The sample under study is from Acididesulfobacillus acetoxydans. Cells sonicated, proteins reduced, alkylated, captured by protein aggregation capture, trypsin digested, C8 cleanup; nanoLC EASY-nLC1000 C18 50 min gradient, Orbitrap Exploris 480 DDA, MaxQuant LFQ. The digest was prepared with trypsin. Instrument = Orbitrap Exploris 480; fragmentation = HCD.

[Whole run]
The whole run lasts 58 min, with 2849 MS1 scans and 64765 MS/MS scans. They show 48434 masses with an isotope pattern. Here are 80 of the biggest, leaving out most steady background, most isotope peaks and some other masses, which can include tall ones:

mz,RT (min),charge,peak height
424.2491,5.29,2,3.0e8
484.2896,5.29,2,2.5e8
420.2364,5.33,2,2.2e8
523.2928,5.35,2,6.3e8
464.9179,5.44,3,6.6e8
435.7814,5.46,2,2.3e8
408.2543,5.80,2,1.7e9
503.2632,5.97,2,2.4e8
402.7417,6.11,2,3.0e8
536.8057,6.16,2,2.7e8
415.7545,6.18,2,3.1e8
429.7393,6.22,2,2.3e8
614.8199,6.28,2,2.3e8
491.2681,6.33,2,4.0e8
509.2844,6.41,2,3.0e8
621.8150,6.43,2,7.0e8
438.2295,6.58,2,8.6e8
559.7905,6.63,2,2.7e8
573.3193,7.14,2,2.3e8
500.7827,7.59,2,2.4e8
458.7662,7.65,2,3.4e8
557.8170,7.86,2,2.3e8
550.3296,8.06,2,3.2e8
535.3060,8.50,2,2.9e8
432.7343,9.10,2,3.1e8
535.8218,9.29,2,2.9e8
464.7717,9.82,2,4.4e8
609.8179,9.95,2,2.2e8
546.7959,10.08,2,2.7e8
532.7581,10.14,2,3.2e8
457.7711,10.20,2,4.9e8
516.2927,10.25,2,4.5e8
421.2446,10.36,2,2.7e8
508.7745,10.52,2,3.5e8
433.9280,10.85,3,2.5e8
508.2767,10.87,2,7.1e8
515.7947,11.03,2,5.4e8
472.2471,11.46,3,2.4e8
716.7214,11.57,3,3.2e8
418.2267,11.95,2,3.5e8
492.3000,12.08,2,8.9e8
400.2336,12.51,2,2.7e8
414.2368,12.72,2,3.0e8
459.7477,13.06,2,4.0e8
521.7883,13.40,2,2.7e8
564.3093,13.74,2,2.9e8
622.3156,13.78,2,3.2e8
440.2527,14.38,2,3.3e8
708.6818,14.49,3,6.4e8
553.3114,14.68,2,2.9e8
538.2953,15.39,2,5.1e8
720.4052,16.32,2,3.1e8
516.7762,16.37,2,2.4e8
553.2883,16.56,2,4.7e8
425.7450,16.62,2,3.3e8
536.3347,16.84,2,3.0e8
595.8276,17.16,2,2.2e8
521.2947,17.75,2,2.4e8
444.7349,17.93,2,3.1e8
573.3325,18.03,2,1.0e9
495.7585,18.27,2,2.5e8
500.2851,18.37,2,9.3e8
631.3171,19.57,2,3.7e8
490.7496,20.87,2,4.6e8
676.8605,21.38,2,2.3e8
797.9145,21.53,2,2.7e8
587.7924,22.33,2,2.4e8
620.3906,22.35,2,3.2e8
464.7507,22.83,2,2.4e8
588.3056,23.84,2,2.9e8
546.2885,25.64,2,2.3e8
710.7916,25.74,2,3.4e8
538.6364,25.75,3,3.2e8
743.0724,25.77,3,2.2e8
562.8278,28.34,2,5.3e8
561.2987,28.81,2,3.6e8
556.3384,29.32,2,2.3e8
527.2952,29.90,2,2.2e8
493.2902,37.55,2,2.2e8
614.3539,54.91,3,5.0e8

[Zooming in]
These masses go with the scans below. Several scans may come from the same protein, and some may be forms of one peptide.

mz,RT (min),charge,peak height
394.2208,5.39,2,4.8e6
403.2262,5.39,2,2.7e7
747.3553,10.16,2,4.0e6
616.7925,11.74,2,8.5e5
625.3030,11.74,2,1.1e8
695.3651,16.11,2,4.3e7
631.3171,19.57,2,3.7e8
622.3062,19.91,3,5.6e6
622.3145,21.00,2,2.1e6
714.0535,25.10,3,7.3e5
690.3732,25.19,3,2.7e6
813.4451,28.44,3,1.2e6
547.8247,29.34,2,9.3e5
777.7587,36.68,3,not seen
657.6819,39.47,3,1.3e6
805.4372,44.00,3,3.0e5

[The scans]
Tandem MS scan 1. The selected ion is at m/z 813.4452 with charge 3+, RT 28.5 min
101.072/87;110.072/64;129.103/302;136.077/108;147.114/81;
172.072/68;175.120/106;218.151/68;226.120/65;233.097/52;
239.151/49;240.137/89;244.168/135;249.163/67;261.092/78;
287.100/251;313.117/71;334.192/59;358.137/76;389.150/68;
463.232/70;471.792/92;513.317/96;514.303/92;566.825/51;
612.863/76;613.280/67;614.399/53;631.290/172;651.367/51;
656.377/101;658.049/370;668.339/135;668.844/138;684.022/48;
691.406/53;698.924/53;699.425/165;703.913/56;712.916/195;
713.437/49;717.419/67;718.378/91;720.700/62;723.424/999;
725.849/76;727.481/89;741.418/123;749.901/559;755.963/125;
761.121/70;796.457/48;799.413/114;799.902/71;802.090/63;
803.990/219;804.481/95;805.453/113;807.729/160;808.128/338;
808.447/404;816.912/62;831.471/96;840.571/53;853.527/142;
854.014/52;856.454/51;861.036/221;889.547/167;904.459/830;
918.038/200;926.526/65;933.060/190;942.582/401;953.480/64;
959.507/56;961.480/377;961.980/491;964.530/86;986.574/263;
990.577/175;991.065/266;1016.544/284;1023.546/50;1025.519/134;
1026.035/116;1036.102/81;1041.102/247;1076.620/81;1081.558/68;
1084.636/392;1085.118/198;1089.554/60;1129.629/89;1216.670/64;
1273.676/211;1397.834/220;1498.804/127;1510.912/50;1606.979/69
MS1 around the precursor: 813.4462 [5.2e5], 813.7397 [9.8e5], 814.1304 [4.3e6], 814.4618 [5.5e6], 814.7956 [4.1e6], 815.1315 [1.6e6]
Plausible peptides:
#1 GNDATDSGPIIGGGSLWILKNKPK - near certain, 99%
Peak annotations:
129.103,y1-H2O
147.114,y1
172.072,b2
244.168,y2
287.100,b3
358.137,b4
614.399,y5
699.425,y13++
727.481,y6
755.963,y14++
803.990,y15-NH3++
840.571,y7
861.036,y16++
889.547,y17++
933.060,y18++
990.577,y19++
1025.519,b21-NH3++
1041.102,y20++
1076.620,y21++
1089.554,b22-NH3++
1397.834,y13
1510.912,y14
1606.979,y15-NH3
Probably mixed in: KRLDSLTKPQGSLGQLEEIATR, 3+, precursor 814.13. Ions: y1 175.120, b4 513.317, b6 713.437, y6 718.378, b8 942.582, y9 1016.544, y10 1129.629, y12 1273.676, y14 1498.804

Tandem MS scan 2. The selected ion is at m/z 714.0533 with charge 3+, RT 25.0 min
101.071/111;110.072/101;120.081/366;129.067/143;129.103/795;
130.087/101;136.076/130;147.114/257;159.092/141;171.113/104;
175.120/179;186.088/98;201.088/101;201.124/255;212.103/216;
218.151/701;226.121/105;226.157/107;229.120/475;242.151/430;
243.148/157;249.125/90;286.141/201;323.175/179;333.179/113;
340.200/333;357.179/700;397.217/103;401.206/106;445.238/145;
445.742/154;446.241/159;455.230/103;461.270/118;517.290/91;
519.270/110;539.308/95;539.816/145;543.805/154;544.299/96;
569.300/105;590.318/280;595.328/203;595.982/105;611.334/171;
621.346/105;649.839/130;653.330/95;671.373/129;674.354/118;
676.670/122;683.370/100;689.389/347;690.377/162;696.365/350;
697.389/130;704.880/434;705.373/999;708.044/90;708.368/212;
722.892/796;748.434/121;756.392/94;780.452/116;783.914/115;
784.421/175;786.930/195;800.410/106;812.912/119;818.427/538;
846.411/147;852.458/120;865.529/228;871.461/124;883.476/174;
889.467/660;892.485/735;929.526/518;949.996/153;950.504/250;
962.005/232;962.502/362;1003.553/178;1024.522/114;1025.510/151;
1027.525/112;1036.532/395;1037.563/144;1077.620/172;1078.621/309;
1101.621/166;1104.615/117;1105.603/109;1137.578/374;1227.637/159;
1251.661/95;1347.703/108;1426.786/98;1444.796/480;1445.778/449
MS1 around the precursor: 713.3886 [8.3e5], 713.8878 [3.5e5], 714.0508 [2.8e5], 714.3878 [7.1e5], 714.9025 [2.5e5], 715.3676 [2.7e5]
Plausible peptides:
#1 AGLDPNKPPLTFAEVEKDAK - near certain, 99%
Peak annotations:
101.071,a2
120.081,Imm-F
129.067,b2
129.103,y1-H2O
130.087,y1-NH3
147.114,y1
171.113,internal GL
201.088,internal AE
201.124,y2-NH3
212.103,internal PN
218.151,y2
226.157,internal KP
229.120,internal LD
242.151,b3
243.148,internal NK
249.125,internal TF
286.141,internal GLD
333.179,y3
340.200,internal PNK
357.179,b4
397.217,b8++
401.206,y7-NH3++
445.238,y8++
445.742,b9++
446.241,b9++ iso1
455.230,internal DPNK
461.270,y4
543.805,b11-H2O++
544.299,b11-NH3++
569.300,y10++
590.318,y5
671.373,y6-H2O
674.354,y12++
689.389,y6
690.377,y19+++
696.365,b7
708.044,parent-H2O+++
708.368,parent-NH3+++
722.892,y13++
786.930,y14++
800.410,y7-H2O
818.427,y7
871.461,y8-H2O
883.476,y16-H2O++
889.467,y8
892.485,y16++
949.996,y17++
950.504,y17++ iso1
962.005,b18++
962.502,b18++ iso1
1003.553,b10
1036.532,y9
1104.615,b11
1137.578,y10
1251.661,b12
1347.703,y12
1444.796,y13

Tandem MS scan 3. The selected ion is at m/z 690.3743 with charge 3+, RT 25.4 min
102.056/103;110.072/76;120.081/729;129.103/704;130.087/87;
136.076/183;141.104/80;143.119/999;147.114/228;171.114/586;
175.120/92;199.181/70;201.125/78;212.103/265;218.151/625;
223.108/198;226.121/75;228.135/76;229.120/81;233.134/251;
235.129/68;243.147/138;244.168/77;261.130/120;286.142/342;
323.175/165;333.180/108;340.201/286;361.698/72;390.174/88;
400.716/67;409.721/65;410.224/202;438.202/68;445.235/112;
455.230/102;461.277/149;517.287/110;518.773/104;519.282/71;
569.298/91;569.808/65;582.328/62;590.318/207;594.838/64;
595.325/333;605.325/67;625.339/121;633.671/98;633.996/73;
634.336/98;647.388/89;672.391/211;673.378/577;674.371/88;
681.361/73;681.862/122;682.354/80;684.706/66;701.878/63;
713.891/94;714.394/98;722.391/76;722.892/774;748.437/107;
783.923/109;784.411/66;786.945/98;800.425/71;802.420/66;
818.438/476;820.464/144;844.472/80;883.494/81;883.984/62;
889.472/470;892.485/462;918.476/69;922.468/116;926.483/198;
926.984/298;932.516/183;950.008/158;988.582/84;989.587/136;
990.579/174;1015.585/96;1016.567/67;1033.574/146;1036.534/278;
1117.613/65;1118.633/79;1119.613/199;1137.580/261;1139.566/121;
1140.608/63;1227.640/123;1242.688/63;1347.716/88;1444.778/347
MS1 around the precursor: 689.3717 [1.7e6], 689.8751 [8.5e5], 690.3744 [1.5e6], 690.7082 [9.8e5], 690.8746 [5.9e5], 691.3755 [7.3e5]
Relative to scan 2, the neutral mass is about 71.04 Da lighter. Shared peaks include that scan's y10, y10++, y12, y13, y13++, y14++, y16++ and y17++. Moved by the same mass, divided by the ion's charge: that scan's b3 to 171.114 (b2 here), b4 to 286.142 (b3 here), b7 to 625.339 (b6 here), b8++ to 361.698 (b7++ here), b9++ to 410.224 (b8++ here).
Plausible peptides:
#1 GLDPNKPPLTFAEVEKDAK - near certain, 99%
Peak annotations:
102.056,Imm-E
120.081,Imm-F
129.103,y1-H2O
130.087,y1-NH3
143.119,a2
147.114,y1
171.114,b2
201.125,y2-NH3
212.103,internal PN
218.151,y2
229.120,internal LD
243.147,internal NK
286.142,b3
333.180,y3
340.201,internal PNK
361.698,b7++
400.716,y7-H2O++
409.721,y7++
410.224,b8++
445.235,y8++
455.230,internal DPNK
461.277,y4
517.287,b10++
518.773,y9++
569.298,y10++
590.318,y5
595.325,y16+++
625.339,b6
633.671,y17+++
647.388,internal PNKPPL
674.371,y12++
681.862,b13-H2O++
682.354,b13-NH3++
684.706,parent-NH3+++
713.891,y13-H2O++
714.394,y13-H2O++ iso1
722.391,b7
722.892,y13++
786.945,y14++
800.425,y7-H2O
802.420,b8-NH3
818.438,y7
883.494,y16-H2O++
883.984,y16-NH3++
889.472,y8
892.485,y16++
926.483,b17++
926.984,b17++ iso1
932.516,b9
950.008,y17++
1016.567,b10-NH3
1033.574,b10
1036.534,y9
1137.580,y10
1347.716,y12
1444.778,y13

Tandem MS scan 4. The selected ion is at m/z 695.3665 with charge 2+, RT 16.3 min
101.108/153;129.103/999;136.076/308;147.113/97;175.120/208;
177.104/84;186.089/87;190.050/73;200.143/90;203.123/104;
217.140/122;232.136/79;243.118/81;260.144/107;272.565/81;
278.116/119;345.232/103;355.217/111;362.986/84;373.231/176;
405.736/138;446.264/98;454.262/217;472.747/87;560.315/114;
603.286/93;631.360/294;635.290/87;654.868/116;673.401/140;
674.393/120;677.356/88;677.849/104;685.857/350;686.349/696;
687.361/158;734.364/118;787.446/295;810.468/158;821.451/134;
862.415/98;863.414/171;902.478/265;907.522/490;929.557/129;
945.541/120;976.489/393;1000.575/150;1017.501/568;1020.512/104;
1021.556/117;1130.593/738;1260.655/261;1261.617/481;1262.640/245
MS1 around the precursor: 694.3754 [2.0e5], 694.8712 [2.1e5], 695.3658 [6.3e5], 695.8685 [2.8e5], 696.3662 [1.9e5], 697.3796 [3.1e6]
Plausible peptides:
#1 KMIDDGVATNLGR - near certain, 99%
Peak annotations:
101.108,a1
175.120,y1
232.136,y2
243.118,b2-NH3
260.144,b2
345.232,a3
355.217,b3-H2O
373.231,b3
560.315,y5
603.286,b5
631.360,y6
686.349,parent-H2O++
787.446,y8
902.478,y9
1017.501,y10
1130.593,y11
1261.617,y12

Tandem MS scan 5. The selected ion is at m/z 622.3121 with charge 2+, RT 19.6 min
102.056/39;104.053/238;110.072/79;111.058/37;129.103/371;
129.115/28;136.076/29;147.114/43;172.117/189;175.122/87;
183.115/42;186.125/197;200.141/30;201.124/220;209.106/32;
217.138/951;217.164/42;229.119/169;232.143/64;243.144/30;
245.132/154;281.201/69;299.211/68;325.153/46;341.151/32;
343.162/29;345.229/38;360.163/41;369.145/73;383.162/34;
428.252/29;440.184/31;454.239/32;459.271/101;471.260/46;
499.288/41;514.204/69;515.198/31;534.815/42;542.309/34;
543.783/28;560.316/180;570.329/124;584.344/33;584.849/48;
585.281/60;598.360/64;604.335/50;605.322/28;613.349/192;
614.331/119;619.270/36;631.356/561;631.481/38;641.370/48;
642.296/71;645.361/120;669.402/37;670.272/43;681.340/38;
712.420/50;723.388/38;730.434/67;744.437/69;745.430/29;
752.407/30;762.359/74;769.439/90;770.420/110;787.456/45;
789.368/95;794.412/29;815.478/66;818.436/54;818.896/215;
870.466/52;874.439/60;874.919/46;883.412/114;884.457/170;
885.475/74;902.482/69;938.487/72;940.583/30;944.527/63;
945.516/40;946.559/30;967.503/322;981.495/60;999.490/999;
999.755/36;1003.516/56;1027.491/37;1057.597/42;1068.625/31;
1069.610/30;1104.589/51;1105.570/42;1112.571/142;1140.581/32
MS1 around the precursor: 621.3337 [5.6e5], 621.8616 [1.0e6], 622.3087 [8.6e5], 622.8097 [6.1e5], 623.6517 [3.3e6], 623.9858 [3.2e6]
Relative to scan 4, this peptide measures about 146.11 Da lighter. Recurring here: that scan's y1, y2, y5, y6 and y8.
Plausible peptides:
#1 MIDD[Dehydrated]GVATNLGR - very likely, 85%
Peak annotations:
104.053,Imm-M
129.115,Imm-R
175.122,y1
201.124,internal ID-CO
217.138,a2
229.119,internal ID
232.143,y2
245.132,b2
325.153,internal D[Dehydrated]GVA
345.229,y3
360.163,b3
369.145,internal DD[Dehydrated]GV
383.162,internal IDD[Dehydrated]G
459.271,y4
514.204,b5
542.309,y5-H2O
560.316,y5
613.349,y6-H2O
614.331,y6-NH3
631.356,y6
712.420,y7-H2O
730.434,y7
769.439,y8-H2O
770.420,y8-NH3
787.456,y8
884.457,y9
981.495,y10-H2O
999.490,y10
1112.571,y11

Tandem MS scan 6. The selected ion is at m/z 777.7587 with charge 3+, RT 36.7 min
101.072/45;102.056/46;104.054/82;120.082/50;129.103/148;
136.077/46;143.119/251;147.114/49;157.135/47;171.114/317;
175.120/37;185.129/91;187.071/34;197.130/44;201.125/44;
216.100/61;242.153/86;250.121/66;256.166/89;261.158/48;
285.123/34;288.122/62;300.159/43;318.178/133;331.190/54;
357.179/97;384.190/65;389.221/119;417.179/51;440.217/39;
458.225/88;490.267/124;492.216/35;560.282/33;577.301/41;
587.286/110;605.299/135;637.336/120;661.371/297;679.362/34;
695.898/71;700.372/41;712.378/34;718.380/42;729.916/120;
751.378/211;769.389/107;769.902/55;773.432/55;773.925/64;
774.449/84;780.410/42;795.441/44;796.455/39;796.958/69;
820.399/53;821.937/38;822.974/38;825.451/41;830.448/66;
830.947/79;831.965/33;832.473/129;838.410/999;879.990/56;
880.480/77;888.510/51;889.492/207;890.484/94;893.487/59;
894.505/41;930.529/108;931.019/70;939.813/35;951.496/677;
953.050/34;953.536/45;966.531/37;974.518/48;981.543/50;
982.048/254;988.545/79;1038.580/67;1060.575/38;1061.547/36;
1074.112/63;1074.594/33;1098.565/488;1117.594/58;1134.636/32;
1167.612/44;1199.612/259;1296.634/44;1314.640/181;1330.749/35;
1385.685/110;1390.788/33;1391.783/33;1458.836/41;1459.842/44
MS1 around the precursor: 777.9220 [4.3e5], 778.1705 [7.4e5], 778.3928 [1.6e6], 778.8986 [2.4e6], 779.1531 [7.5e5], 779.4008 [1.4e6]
Plausible peptides:
#1 AATESLVNSPAGVQILTWW[Dioxidation]KK - long shot, 20%
#2 AATESLVNSPAGVQILTW[Dioxidation]WKK - long shot, 20%
The peaks do not settle the modification site.
Peak annotations (top candidate):
101.072,Imm-Q
102.056,Imm-E
129.103,y1-H2O
147.114,y1
679.362,y4
729.916,y12++
769.389,b8-NH3
773.432,y13++
780.410,y5
821.937,y14-NH3++
830.448,y14++
830.947,y14++ iso1
879.990,y15++
893.487,y6
1098.565,b12
1134.636,y8
1458.836,y12
1459.842,y12 iso1

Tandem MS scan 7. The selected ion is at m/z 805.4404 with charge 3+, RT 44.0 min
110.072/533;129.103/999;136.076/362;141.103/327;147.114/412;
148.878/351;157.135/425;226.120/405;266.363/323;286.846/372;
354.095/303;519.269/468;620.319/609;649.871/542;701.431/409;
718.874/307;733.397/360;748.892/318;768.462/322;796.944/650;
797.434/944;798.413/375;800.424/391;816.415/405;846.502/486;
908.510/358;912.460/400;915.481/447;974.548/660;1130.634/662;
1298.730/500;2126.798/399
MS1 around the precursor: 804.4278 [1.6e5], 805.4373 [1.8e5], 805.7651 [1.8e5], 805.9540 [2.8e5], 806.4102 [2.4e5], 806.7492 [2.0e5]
Plausible peptides:
#1 DKAATESLVNSPAGVQILTWWK - very likely, 90%
Peak annotations:
129.103,y1-H2O
147.114,y1
226.120,b2-H2O
519.269,y3
620.319,y4
649.871,y11++
733.397,y5
798.413,b8-H2O
816.415,b8
846.502,y6
915.481,b9
974.548,y7
1130.634,y9
1298.730,y11

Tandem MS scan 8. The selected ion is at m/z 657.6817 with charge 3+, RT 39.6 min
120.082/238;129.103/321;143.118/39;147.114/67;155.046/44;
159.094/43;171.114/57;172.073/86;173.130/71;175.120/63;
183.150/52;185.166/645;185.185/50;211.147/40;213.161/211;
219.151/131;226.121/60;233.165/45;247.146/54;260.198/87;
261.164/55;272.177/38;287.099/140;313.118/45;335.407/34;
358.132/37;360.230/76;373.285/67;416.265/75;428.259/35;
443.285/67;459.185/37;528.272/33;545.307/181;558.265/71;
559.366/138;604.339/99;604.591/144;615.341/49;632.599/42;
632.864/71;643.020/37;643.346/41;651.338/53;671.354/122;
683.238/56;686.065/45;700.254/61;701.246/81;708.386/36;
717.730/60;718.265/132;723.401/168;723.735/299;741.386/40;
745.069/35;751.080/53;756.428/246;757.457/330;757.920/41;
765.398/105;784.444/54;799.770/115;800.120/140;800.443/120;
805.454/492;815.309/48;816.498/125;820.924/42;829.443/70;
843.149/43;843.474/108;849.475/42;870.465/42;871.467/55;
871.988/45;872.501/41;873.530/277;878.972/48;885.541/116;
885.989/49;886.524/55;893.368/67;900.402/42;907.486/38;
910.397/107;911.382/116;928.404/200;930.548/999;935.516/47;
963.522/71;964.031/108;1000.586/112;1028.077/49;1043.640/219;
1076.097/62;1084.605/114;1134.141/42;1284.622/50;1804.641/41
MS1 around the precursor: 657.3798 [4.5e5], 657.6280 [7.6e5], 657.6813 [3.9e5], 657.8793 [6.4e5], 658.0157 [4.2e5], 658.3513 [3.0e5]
Compared with scan 1, the neutral mass is about 467.29 Da lighter. The peaks in common include scan 1's b2, b3, b4 and y1. Moved by the same mass: scan 1's y7 to 373.285 (y3 here), y13 to 930.548 (y9 here), y14 to 1043.640 (y10 here).
Plausible peptides:
#1 GNDATDSGPIIGGGSLWILK - near certain, 99%
Peak annotations:
129.103,y1-H2O
147.114,y1
155.046,b2-NH3
159.094,Imm-W
172.073,b2
260.198,y2
287.099,b3
358.132,b4
373.285,y3
428.259,y8-H2O++
459.185,b5
559.366,y4
700.254,b8-H2O
701.246,b8-NH3
718.265,b8
815.309,b9
816.498,y7
873.530,y8
910.397,b10-H2O
911.382,b10-NH3
928.404,b10
930.548,y9
1043.640,y10
Probably mixed in: VIFVNKLDRENANLDKVLEQLR, 4+, precursor 657.38. Ions: y1 175.120, b2 213.161, b3 360.230, y3 416.265, y4 545.307, y6 757.457, y8 1000.586

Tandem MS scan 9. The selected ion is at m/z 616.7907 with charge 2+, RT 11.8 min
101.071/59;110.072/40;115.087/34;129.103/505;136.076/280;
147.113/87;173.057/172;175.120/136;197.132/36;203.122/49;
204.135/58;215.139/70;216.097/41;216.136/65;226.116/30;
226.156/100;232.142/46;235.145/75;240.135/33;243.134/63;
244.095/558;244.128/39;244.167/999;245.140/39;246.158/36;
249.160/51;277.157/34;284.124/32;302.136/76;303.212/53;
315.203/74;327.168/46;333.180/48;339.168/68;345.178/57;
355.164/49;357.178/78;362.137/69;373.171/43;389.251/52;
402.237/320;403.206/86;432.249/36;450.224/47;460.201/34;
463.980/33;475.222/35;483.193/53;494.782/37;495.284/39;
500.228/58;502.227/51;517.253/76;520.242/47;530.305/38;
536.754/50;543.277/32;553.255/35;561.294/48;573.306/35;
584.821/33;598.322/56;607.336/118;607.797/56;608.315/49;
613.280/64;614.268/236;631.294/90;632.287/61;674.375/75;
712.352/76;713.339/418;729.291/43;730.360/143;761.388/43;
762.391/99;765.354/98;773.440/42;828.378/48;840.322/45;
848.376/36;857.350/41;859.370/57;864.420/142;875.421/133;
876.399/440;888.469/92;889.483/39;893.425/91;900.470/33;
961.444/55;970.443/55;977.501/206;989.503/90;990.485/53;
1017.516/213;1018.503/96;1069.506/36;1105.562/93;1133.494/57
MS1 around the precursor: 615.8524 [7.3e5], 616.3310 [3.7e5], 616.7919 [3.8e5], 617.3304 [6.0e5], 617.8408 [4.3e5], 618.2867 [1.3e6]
Plausible peptides:
#1 DGALYVN[Ammonia-loss]NGNGR - toss-up, 40%
#2 DGALYVNN[Ammonia-loss]GNGR - long shot, 25%
The peaks do not settle the modification site.
Peak annotations (top candidate):
136.076,Imm-Y
173.057,b2
175.120,y1
216.097,a3
232.142,y2
244.095,b3
339.168,b4-H2O
357.178,b4
403.206,y4
500.228,y5-NH3
502.227,b5-H2O
517.253,y5
520.242,b5
614.268,y6
713.339,y7
859.370,y8-NH3
876.399,y8

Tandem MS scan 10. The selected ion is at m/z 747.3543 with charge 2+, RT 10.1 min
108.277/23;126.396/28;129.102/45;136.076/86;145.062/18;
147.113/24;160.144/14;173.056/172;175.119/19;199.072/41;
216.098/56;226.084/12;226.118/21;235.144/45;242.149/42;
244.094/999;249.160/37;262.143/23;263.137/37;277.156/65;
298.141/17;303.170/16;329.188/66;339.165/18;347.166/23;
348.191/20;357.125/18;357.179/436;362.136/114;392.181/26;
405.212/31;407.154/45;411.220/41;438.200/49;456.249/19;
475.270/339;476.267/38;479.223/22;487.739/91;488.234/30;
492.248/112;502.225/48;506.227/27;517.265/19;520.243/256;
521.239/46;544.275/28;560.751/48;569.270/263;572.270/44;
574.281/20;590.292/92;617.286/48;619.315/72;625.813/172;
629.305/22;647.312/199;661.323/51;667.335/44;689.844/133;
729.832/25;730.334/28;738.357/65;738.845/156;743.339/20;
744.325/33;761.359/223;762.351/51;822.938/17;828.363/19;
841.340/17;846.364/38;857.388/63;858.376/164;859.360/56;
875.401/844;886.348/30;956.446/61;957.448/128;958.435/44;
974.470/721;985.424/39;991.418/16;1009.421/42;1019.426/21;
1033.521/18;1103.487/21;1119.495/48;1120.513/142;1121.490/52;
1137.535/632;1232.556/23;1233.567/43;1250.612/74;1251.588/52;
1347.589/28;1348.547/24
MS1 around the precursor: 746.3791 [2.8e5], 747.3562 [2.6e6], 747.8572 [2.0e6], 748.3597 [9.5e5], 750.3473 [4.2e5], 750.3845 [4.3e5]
Plausible peptides:
#1 DGALYVNNGN[Deamidated]GRDK - near certain, 99%
Peak annotations:
129.102,y1-H2O
136.076,Imm-Y
145.062,a2
147.113,y1
173.056,b2
216.098,a3
226.084,b3-H2O
242.149,internal GAL
244.094,b3
249.160,internal LY-CO
262.143,y2
277.156,internal LY
339.165,b4-H2O
348.191,internal ALY
357.179,b4
405.212,internal GALY
438.200,y8++
475.270,y4
479.223,y9-NH3++
487.739,y9++
492.248,a5
502.225,b5-H2O
520.243,b5
560.751,y10-NH3++
569.270,y10++
590.292,y5
619.315,b6
625.813,y11++
629.305,y6-H2O
647.312,y6
661.323,y12++
689.844,y13++
738.357,parent-H2O++
738.845,parent-NH3++
743.339,y7-H2O
744.325,y7-NH3
761.359,y7
857.388,y8-H2O
858.376,y8-NH3
875.401,y8
956.446,y9-H2O
957.448,y9-NH3
974.470,y9
1120.513,y10-NH3
1137.535,y10
1232.556,b12
1250.612,y11
1347.589,b13

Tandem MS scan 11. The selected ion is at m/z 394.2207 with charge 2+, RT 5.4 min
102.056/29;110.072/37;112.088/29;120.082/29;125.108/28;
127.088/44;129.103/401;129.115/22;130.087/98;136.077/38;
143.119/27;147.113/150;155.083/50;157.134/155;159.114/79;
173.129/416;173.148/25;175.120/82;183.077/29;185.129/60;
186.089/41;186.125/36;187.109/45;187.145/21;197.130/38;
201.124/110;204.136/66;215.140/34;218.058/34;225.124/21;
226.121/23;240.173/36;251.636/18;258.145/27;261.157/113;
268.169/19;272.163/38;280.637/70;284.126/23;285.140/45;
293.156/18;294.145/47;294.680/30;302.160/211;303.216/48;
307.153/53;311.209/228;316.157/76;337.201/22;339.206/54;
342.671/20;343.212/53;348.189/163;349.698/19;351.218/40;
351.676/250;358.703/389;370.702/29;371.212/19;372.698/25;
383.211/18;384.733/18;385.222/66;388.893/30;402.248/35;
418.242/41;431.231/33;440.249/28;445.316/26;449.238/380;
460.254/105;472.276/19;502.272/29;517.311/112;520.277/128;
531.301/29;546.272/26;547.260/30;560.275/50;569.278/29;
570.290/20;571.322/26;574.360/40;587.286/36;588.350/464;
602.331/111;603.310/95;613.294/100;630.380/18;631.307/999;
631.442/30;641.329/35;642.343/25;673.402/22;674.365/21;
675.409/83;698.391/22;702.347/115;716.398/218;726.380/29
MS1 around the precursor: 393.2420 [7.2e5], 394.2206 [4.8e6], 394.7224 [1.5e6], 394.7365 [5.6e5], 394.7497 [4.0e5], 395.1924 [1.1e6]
Plausible peptides:
#1 ALT[Dehydrated]ATSGGK - very likely, 90%
Peak annotations:
129.103,y1-H2O
130.087,y1-NH3
147.113,y1
157.134,a2
185.129,b2
186.125,y2-H2O
187.109,y2-NH3
204.136,y2
225.124,y5++
240.173,a3
251.636,y6-H2O++
261.157,y3
268.169,b3
293.156,y7-H2O++
302.160,y7++
311.209,a4
339.206,b4
348.189,y4
349.698,y8-H2O++
358.703,y8++
431.231,y5-H2O
440.249,b5
449.238,y5
502.272,y6-H2O
520.277,y6
603.310,y7
641.329,b8
698.391,y8-H2O
716.398,y8

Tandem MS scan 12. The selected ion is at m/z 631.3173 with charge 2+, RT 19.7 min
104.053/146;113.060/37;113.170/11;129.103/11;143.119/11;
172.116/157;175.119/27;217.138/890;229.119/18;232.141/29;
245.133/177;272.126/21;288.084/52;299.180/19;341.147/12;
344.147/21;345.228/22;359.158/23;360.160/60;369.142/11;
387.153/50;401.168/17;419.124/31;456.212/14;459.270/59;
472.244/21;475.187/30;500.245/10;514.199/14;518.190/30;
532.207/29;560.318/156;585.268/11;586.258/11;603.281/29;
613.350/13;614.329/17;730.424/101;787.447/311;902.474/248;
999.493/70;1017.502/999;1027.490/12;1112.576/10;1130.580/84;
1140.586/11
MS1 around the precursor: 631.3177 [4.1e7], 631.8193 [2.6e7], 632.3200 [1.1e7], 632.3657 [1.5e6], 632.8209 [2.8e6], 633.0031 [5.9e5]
Relative to scan 5, this peptide measures about 18.01 Da heavier. Shared peaks include scan 5's b3, y1, y2, y3, y4, y5, y7 and y8. Moved by the same mass: that scan's b5 to 532.207, y9 to 902.474, y10 to 1017.502, y11 to 1130.580.
Plausible peptides:
#1 MIDDGVATNLGR - near certain, 99%
Peak annotations:
104.053,Imm-M
175.119,y1
217.138,a2
229.119,internal ID
232.141,y2
245.133,b2
272.126,internal DGV
288.084,internal DDG
344.147,internal IDD
345.228,y3
360.160,b3
387.153,internal DDGV
401.168,internal IDDG
459.270,y4
475.187,b4
500.245,y10-H2O++
514.199,b5-H2O
532.207,b5
560.318,y5
613.350,y6-H2O
614.329,y6-NH3
730.424,y7
787.447,y8
902.474,y9
999.493,y10-H2O
1017.502,y10
1112.576,y11-H2O
1130.580,y11

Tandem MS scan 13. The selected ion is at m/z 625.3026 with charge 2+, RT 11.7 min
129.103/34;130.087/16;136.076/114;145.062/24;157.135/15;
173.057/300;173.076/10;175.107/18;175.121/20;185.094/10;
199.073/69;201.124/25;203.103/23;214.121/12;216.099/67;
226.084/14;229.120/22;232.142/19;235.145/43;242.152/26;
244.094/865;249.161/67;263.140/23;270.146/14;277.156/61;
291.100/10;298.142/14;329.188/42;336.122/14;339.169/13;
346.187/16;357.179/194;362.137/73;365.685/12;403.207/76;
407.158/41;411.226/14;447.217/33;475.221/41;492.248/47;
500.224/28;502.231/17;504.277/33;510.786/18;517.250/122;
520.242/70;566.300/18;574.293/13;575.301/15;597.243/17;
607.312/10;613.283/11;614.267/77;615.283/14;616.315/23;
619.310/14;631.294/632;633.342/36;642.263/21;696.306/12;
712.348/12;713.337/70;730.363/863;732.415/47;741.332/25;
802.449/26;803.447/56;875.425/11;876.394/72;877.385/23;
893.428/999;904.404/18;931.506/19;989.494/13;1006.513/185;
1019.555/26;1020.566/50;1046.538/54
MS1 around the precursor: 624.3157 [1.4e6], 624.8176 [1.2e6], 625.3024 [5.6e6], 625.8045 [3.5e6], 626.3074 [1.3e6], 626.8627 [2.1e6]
Against scan 10, the neutral mass is about 244.10 Da lighter. Shared peaks include scan 10's b2, b3, b4, b5 and b6. Shifted by that mass: scan 10's y5 to 346.187 (y3 here), y6 to 403.207 (y4 here), y7 to 517.250 (y5 here), y8 to 631.294 (y6 here), y9 to 730.363 (y7 here).
Plausible peptides:
#1 DGALYVNNGNGR - near certain, 99%
Peak annotations:
136.076,Imm-Y
145.062,a2
173.057,b2
175.121,y1
214.121,internal VN
216.099,a3
226.084,b3-H2O
232.142,y2
235.145,internal YV-CO
242.152,internal GAL
244.094,b3
249.161,internal LY-CO
263.140,internal YV
277.156,internal LY
339.169,b4-H2O
346.187,y3
357.179,b4
365.685,y7++
403.207,y4
447.217,y8++
492.248,a5
500.224,y5-NH3
502.231,b5-H2O
517.250,y5
520.242,b5
614.267,y6-NH3
619.310,b6
631.294,y6
713.337,y7-NH3
730.363,y7
876.394,y8-NH3
893.428,y8
989.494,y9-NH3
1006.513,y9

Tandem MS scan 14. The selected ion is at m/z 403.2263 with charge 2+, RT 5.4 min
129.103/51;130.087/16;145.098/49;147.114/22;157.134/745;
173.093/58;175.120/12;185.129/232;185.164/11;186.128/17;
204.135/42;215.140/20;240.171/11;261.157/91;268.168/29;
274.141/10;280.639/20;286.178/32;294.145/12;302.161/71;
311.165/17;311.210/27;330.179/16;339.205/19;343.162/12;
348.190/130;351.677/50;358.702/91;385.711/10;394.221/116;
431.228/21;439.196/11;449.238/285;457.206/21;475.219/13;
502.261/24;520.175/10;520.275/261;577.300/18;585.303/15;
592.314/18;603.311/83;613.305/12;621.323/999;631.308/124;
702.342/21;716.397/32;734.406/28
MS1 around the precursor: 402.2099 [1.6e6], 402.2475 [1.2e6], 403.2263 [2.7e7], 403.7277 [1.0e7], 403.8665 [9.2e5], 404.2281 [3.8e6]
Against scan 11, this peptide measures about 18.01 Da heavier. The peaks in common include scan 11's b2, y1, y2, y3, y4, y5 and y6. Moved by the same mass, divided by the ion's charge: that scan's b3 to 286.178, y7 to 621.323, y7++ to 311.165, y8 to 734.406.
Plausible peptides:
#1 ALTATSGGK - near certain, 99%
Peak annotations:
129.103,y1-H2O
130.087,y1-NH3
145.098,internal TA-CO
147.114,y1
157.134,a2
173.093,internal TA
185.129,b2
204.135,y2
215.140,internal LT
261.157,y3
268.168,b3-H2O
274.141,internal TAT
286.178,b3
302.161,y7-H2O++
311.165,y7++
330.179,y4-H2O
339.205,b4-H2O
348.190,y4
358.702,y8-H2O++
394.221,parent-H2O++
431.228,y5-H2O
449.238,y5
502.261,y6-H2O
520.275,y6
603.311,y7-H2O
621.323,y7
716.397,y8-H2O
734.406,y8

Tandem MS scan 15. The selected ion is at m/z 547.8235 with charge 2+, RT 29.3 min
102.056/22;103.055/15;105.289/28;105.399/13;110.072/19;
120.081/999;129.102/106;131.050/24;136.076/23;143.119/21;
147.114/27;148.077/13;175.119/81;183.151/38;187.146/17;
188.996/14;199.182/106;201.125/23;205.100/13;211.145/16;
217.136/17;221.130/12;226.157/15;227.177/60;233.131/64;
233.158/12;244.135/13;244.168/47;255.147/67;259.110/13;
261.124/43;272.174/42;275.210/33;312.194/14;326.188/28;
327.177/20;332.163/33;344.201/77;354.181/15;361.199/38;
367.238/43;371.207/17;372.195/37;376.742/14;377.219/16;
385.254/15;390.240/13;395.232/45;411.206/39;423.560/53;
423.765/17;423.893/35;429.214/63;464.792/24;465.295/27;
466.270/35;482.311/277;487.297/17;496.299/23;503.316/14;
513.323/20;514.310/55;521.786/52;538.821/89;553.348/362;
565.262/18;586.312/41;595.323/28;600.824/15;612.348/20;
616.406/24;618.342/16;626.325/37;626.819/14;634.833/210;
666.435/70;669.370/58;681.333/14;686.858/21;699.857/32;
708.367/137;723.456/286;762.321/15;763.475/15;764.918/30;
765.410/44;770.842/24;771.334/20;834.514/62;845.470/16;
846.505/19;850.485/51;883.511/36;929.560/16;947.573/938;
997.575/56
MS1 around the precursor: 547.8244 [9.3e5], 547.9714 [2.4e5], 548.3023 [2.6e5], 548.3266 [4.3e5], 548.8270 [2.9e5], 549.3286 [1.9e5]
Plausible peptides:
#1 FQ[Ammonia-loss]IGIAPLPR - likely, 70%
Peak annotations:
120.081,Imm-F
175.119,y1
183.151,internal PL-CO
211.145,internal PL
255.147,y2-NH3
259.110,b2
272.174,y2
344.201,a3
354.181,b3-H2O
372.195,b3
385.254,y3
395.232,internal Q[Ammonia-loss]IGI
411.206,b4-H2O
429.214,b4
482.311,y4
538.821,parent-H2O++
553.348,y5
595.323,b6-H2O
666.435,y6
723.456,y7
947.573,y9

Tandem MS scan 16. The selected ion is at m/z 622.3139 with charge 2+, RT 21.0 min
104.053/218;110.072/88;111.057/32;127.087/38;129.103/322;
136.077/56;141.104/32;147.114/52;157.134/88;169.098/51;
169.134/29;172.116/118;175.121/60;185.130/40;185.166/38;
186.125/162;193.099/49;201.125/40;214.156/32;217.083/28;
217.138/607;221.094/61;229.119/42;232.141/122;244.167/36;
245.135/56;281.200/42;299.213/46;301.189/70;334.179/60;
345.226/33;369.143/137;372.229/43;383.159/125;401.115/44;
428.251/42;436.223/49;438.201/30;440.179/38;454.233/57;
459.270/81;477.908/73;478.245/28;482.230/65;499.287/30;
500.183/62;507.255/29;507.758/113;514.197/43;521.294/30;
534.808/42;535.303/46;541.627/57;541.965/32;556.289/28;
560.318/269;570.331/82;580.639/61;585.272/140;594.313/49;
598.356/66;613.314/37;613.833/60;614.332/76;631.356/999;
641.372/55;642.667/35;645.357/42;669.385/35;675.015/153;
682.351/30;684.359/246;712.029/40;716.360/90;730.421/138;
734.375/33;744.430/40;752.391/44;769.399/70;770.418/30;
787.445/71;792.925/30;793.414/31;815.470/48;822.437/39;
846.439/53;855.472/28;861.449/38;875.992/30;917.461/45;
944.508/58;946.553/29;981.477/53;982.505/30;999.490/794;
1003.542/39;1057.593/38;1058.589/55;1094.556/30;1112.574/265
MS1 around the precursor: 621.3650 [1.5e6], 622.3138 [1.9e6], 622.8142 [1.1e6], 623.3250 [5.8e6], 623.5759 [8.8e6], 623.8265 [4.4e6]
Plausible peptides:
#1 MID[Dehydrated]DGVATNLGR - toss-up, 45%
#2 MIDD[Dehydrated]GVATNLGR - toss-up, 45%
The peaks do not settle the modification site.
Peak annotations (top candidate):
104.053,Imm-M
175.121,y1
217.138,a2
232.141,y2
245.135,b2
345.226,y3
369.143,internal D[Dehydrated]DGV
383.159,internal ID[Dehydrated]DG
459.270,y4
514.197,b5
560.318,y5
614.332,y6-NH3
631.356,y6
730.421,y7
770.418,y8-NH3
787.445,y8
981.477,y10-H2O
999.490,y10
1094.556,y11-H2O
1112.574,y11

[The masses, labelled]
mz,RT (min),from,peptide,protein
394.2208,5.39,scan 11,ALT[Dehydrated]ATSGGK,Bacterial extracellular solute-binding protein (A0A8S0XVX2)
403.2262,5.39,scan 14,ALTATSGGK,Bacterial extracellular solute-binding protein (A0A8S0XVX2)
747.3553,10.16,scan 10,DGALYVNNGN[Deamidated]GRDK,Bacterial extracellular solute-binding protein (A0A8S0XVX2)
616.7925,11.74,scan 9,DGALYVN[Ammonia-loss]NGNGR (only a guess),"Bacterial extracellular solute-binding protein (A0A8S0XVX2), if the peptide is right"
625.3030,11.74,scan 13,DGALYVNNGNGR,Bacterial extracellular solute-binding protein (A0A8S0XVX2)
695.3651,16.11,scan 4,KMIDDGVATNLGR,Bacterial extracellular solute-binding protein (A0A8S0XVX2)
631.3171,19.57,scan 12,MIDDGVATNLGR,Bacterial extracellular solute-binding protein (A0A8S0XVX2)
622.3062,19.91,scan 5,MIDD[Dehydrated]GVATNLGR,Bacterial extracellular solute-binding protein (A0A8S0XVX2)
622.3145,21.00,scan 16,MID[Dehydrated]DGVATNLGR (site uncertain),Bacterial extracellular solute-binding protein (A0A8S0XVX2)
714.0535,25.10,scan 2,AGLDPNKPPLTFAEVEKDAK,Bacterial extracellular solute-binding protein (A0A8S0XVX2)
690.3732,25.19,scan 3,GLDPNKPPLTFAEVEKDAK,Bacterial extracellular solute-binding protein (A0A8S0XVX2)
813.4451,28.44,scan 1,GNDATDSGPIIGGGSLWILKNKPK,Bacterial extracellular solute-binding protein (A0A8S0XVX2)
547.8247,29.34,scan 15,FQ[Ammonia-loss]IGIAPLPR (uncertain),"Bacterial extracellular solute-binding protein (A0A8S0XVX2), if the peptide is right"
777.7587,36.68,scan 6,AATESLVNSPAGVQILTWW[Dioxidation]KK (only a guess),"Bacterial extracellular solute-binding protein (A0A8S0XVX2), if the peptide is right"
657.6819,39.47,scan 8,GNDATDSGPIIGGGSLWILK,Bacterial extracellular solute-binding protein (A0A8S0XVX2)
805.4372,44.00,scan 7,DKAATESLVNSPAGVQILTWWK,Bacterial extracellular solute-binding protein (A0A8S0XVX2)

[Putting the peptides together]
- Scans 1, 2, 3, 4, 5, 7, 8, 10, 11, 12, 13, 14 and 16: 10 peptides of Bacterial extracellular solute-binding protein (DEACI_1310, A0A8S0XVX2). These scans cover residues 166-194, 215-261 and 306-329 of its 450 residues. Scans 6, 9 and 15 may belong here too.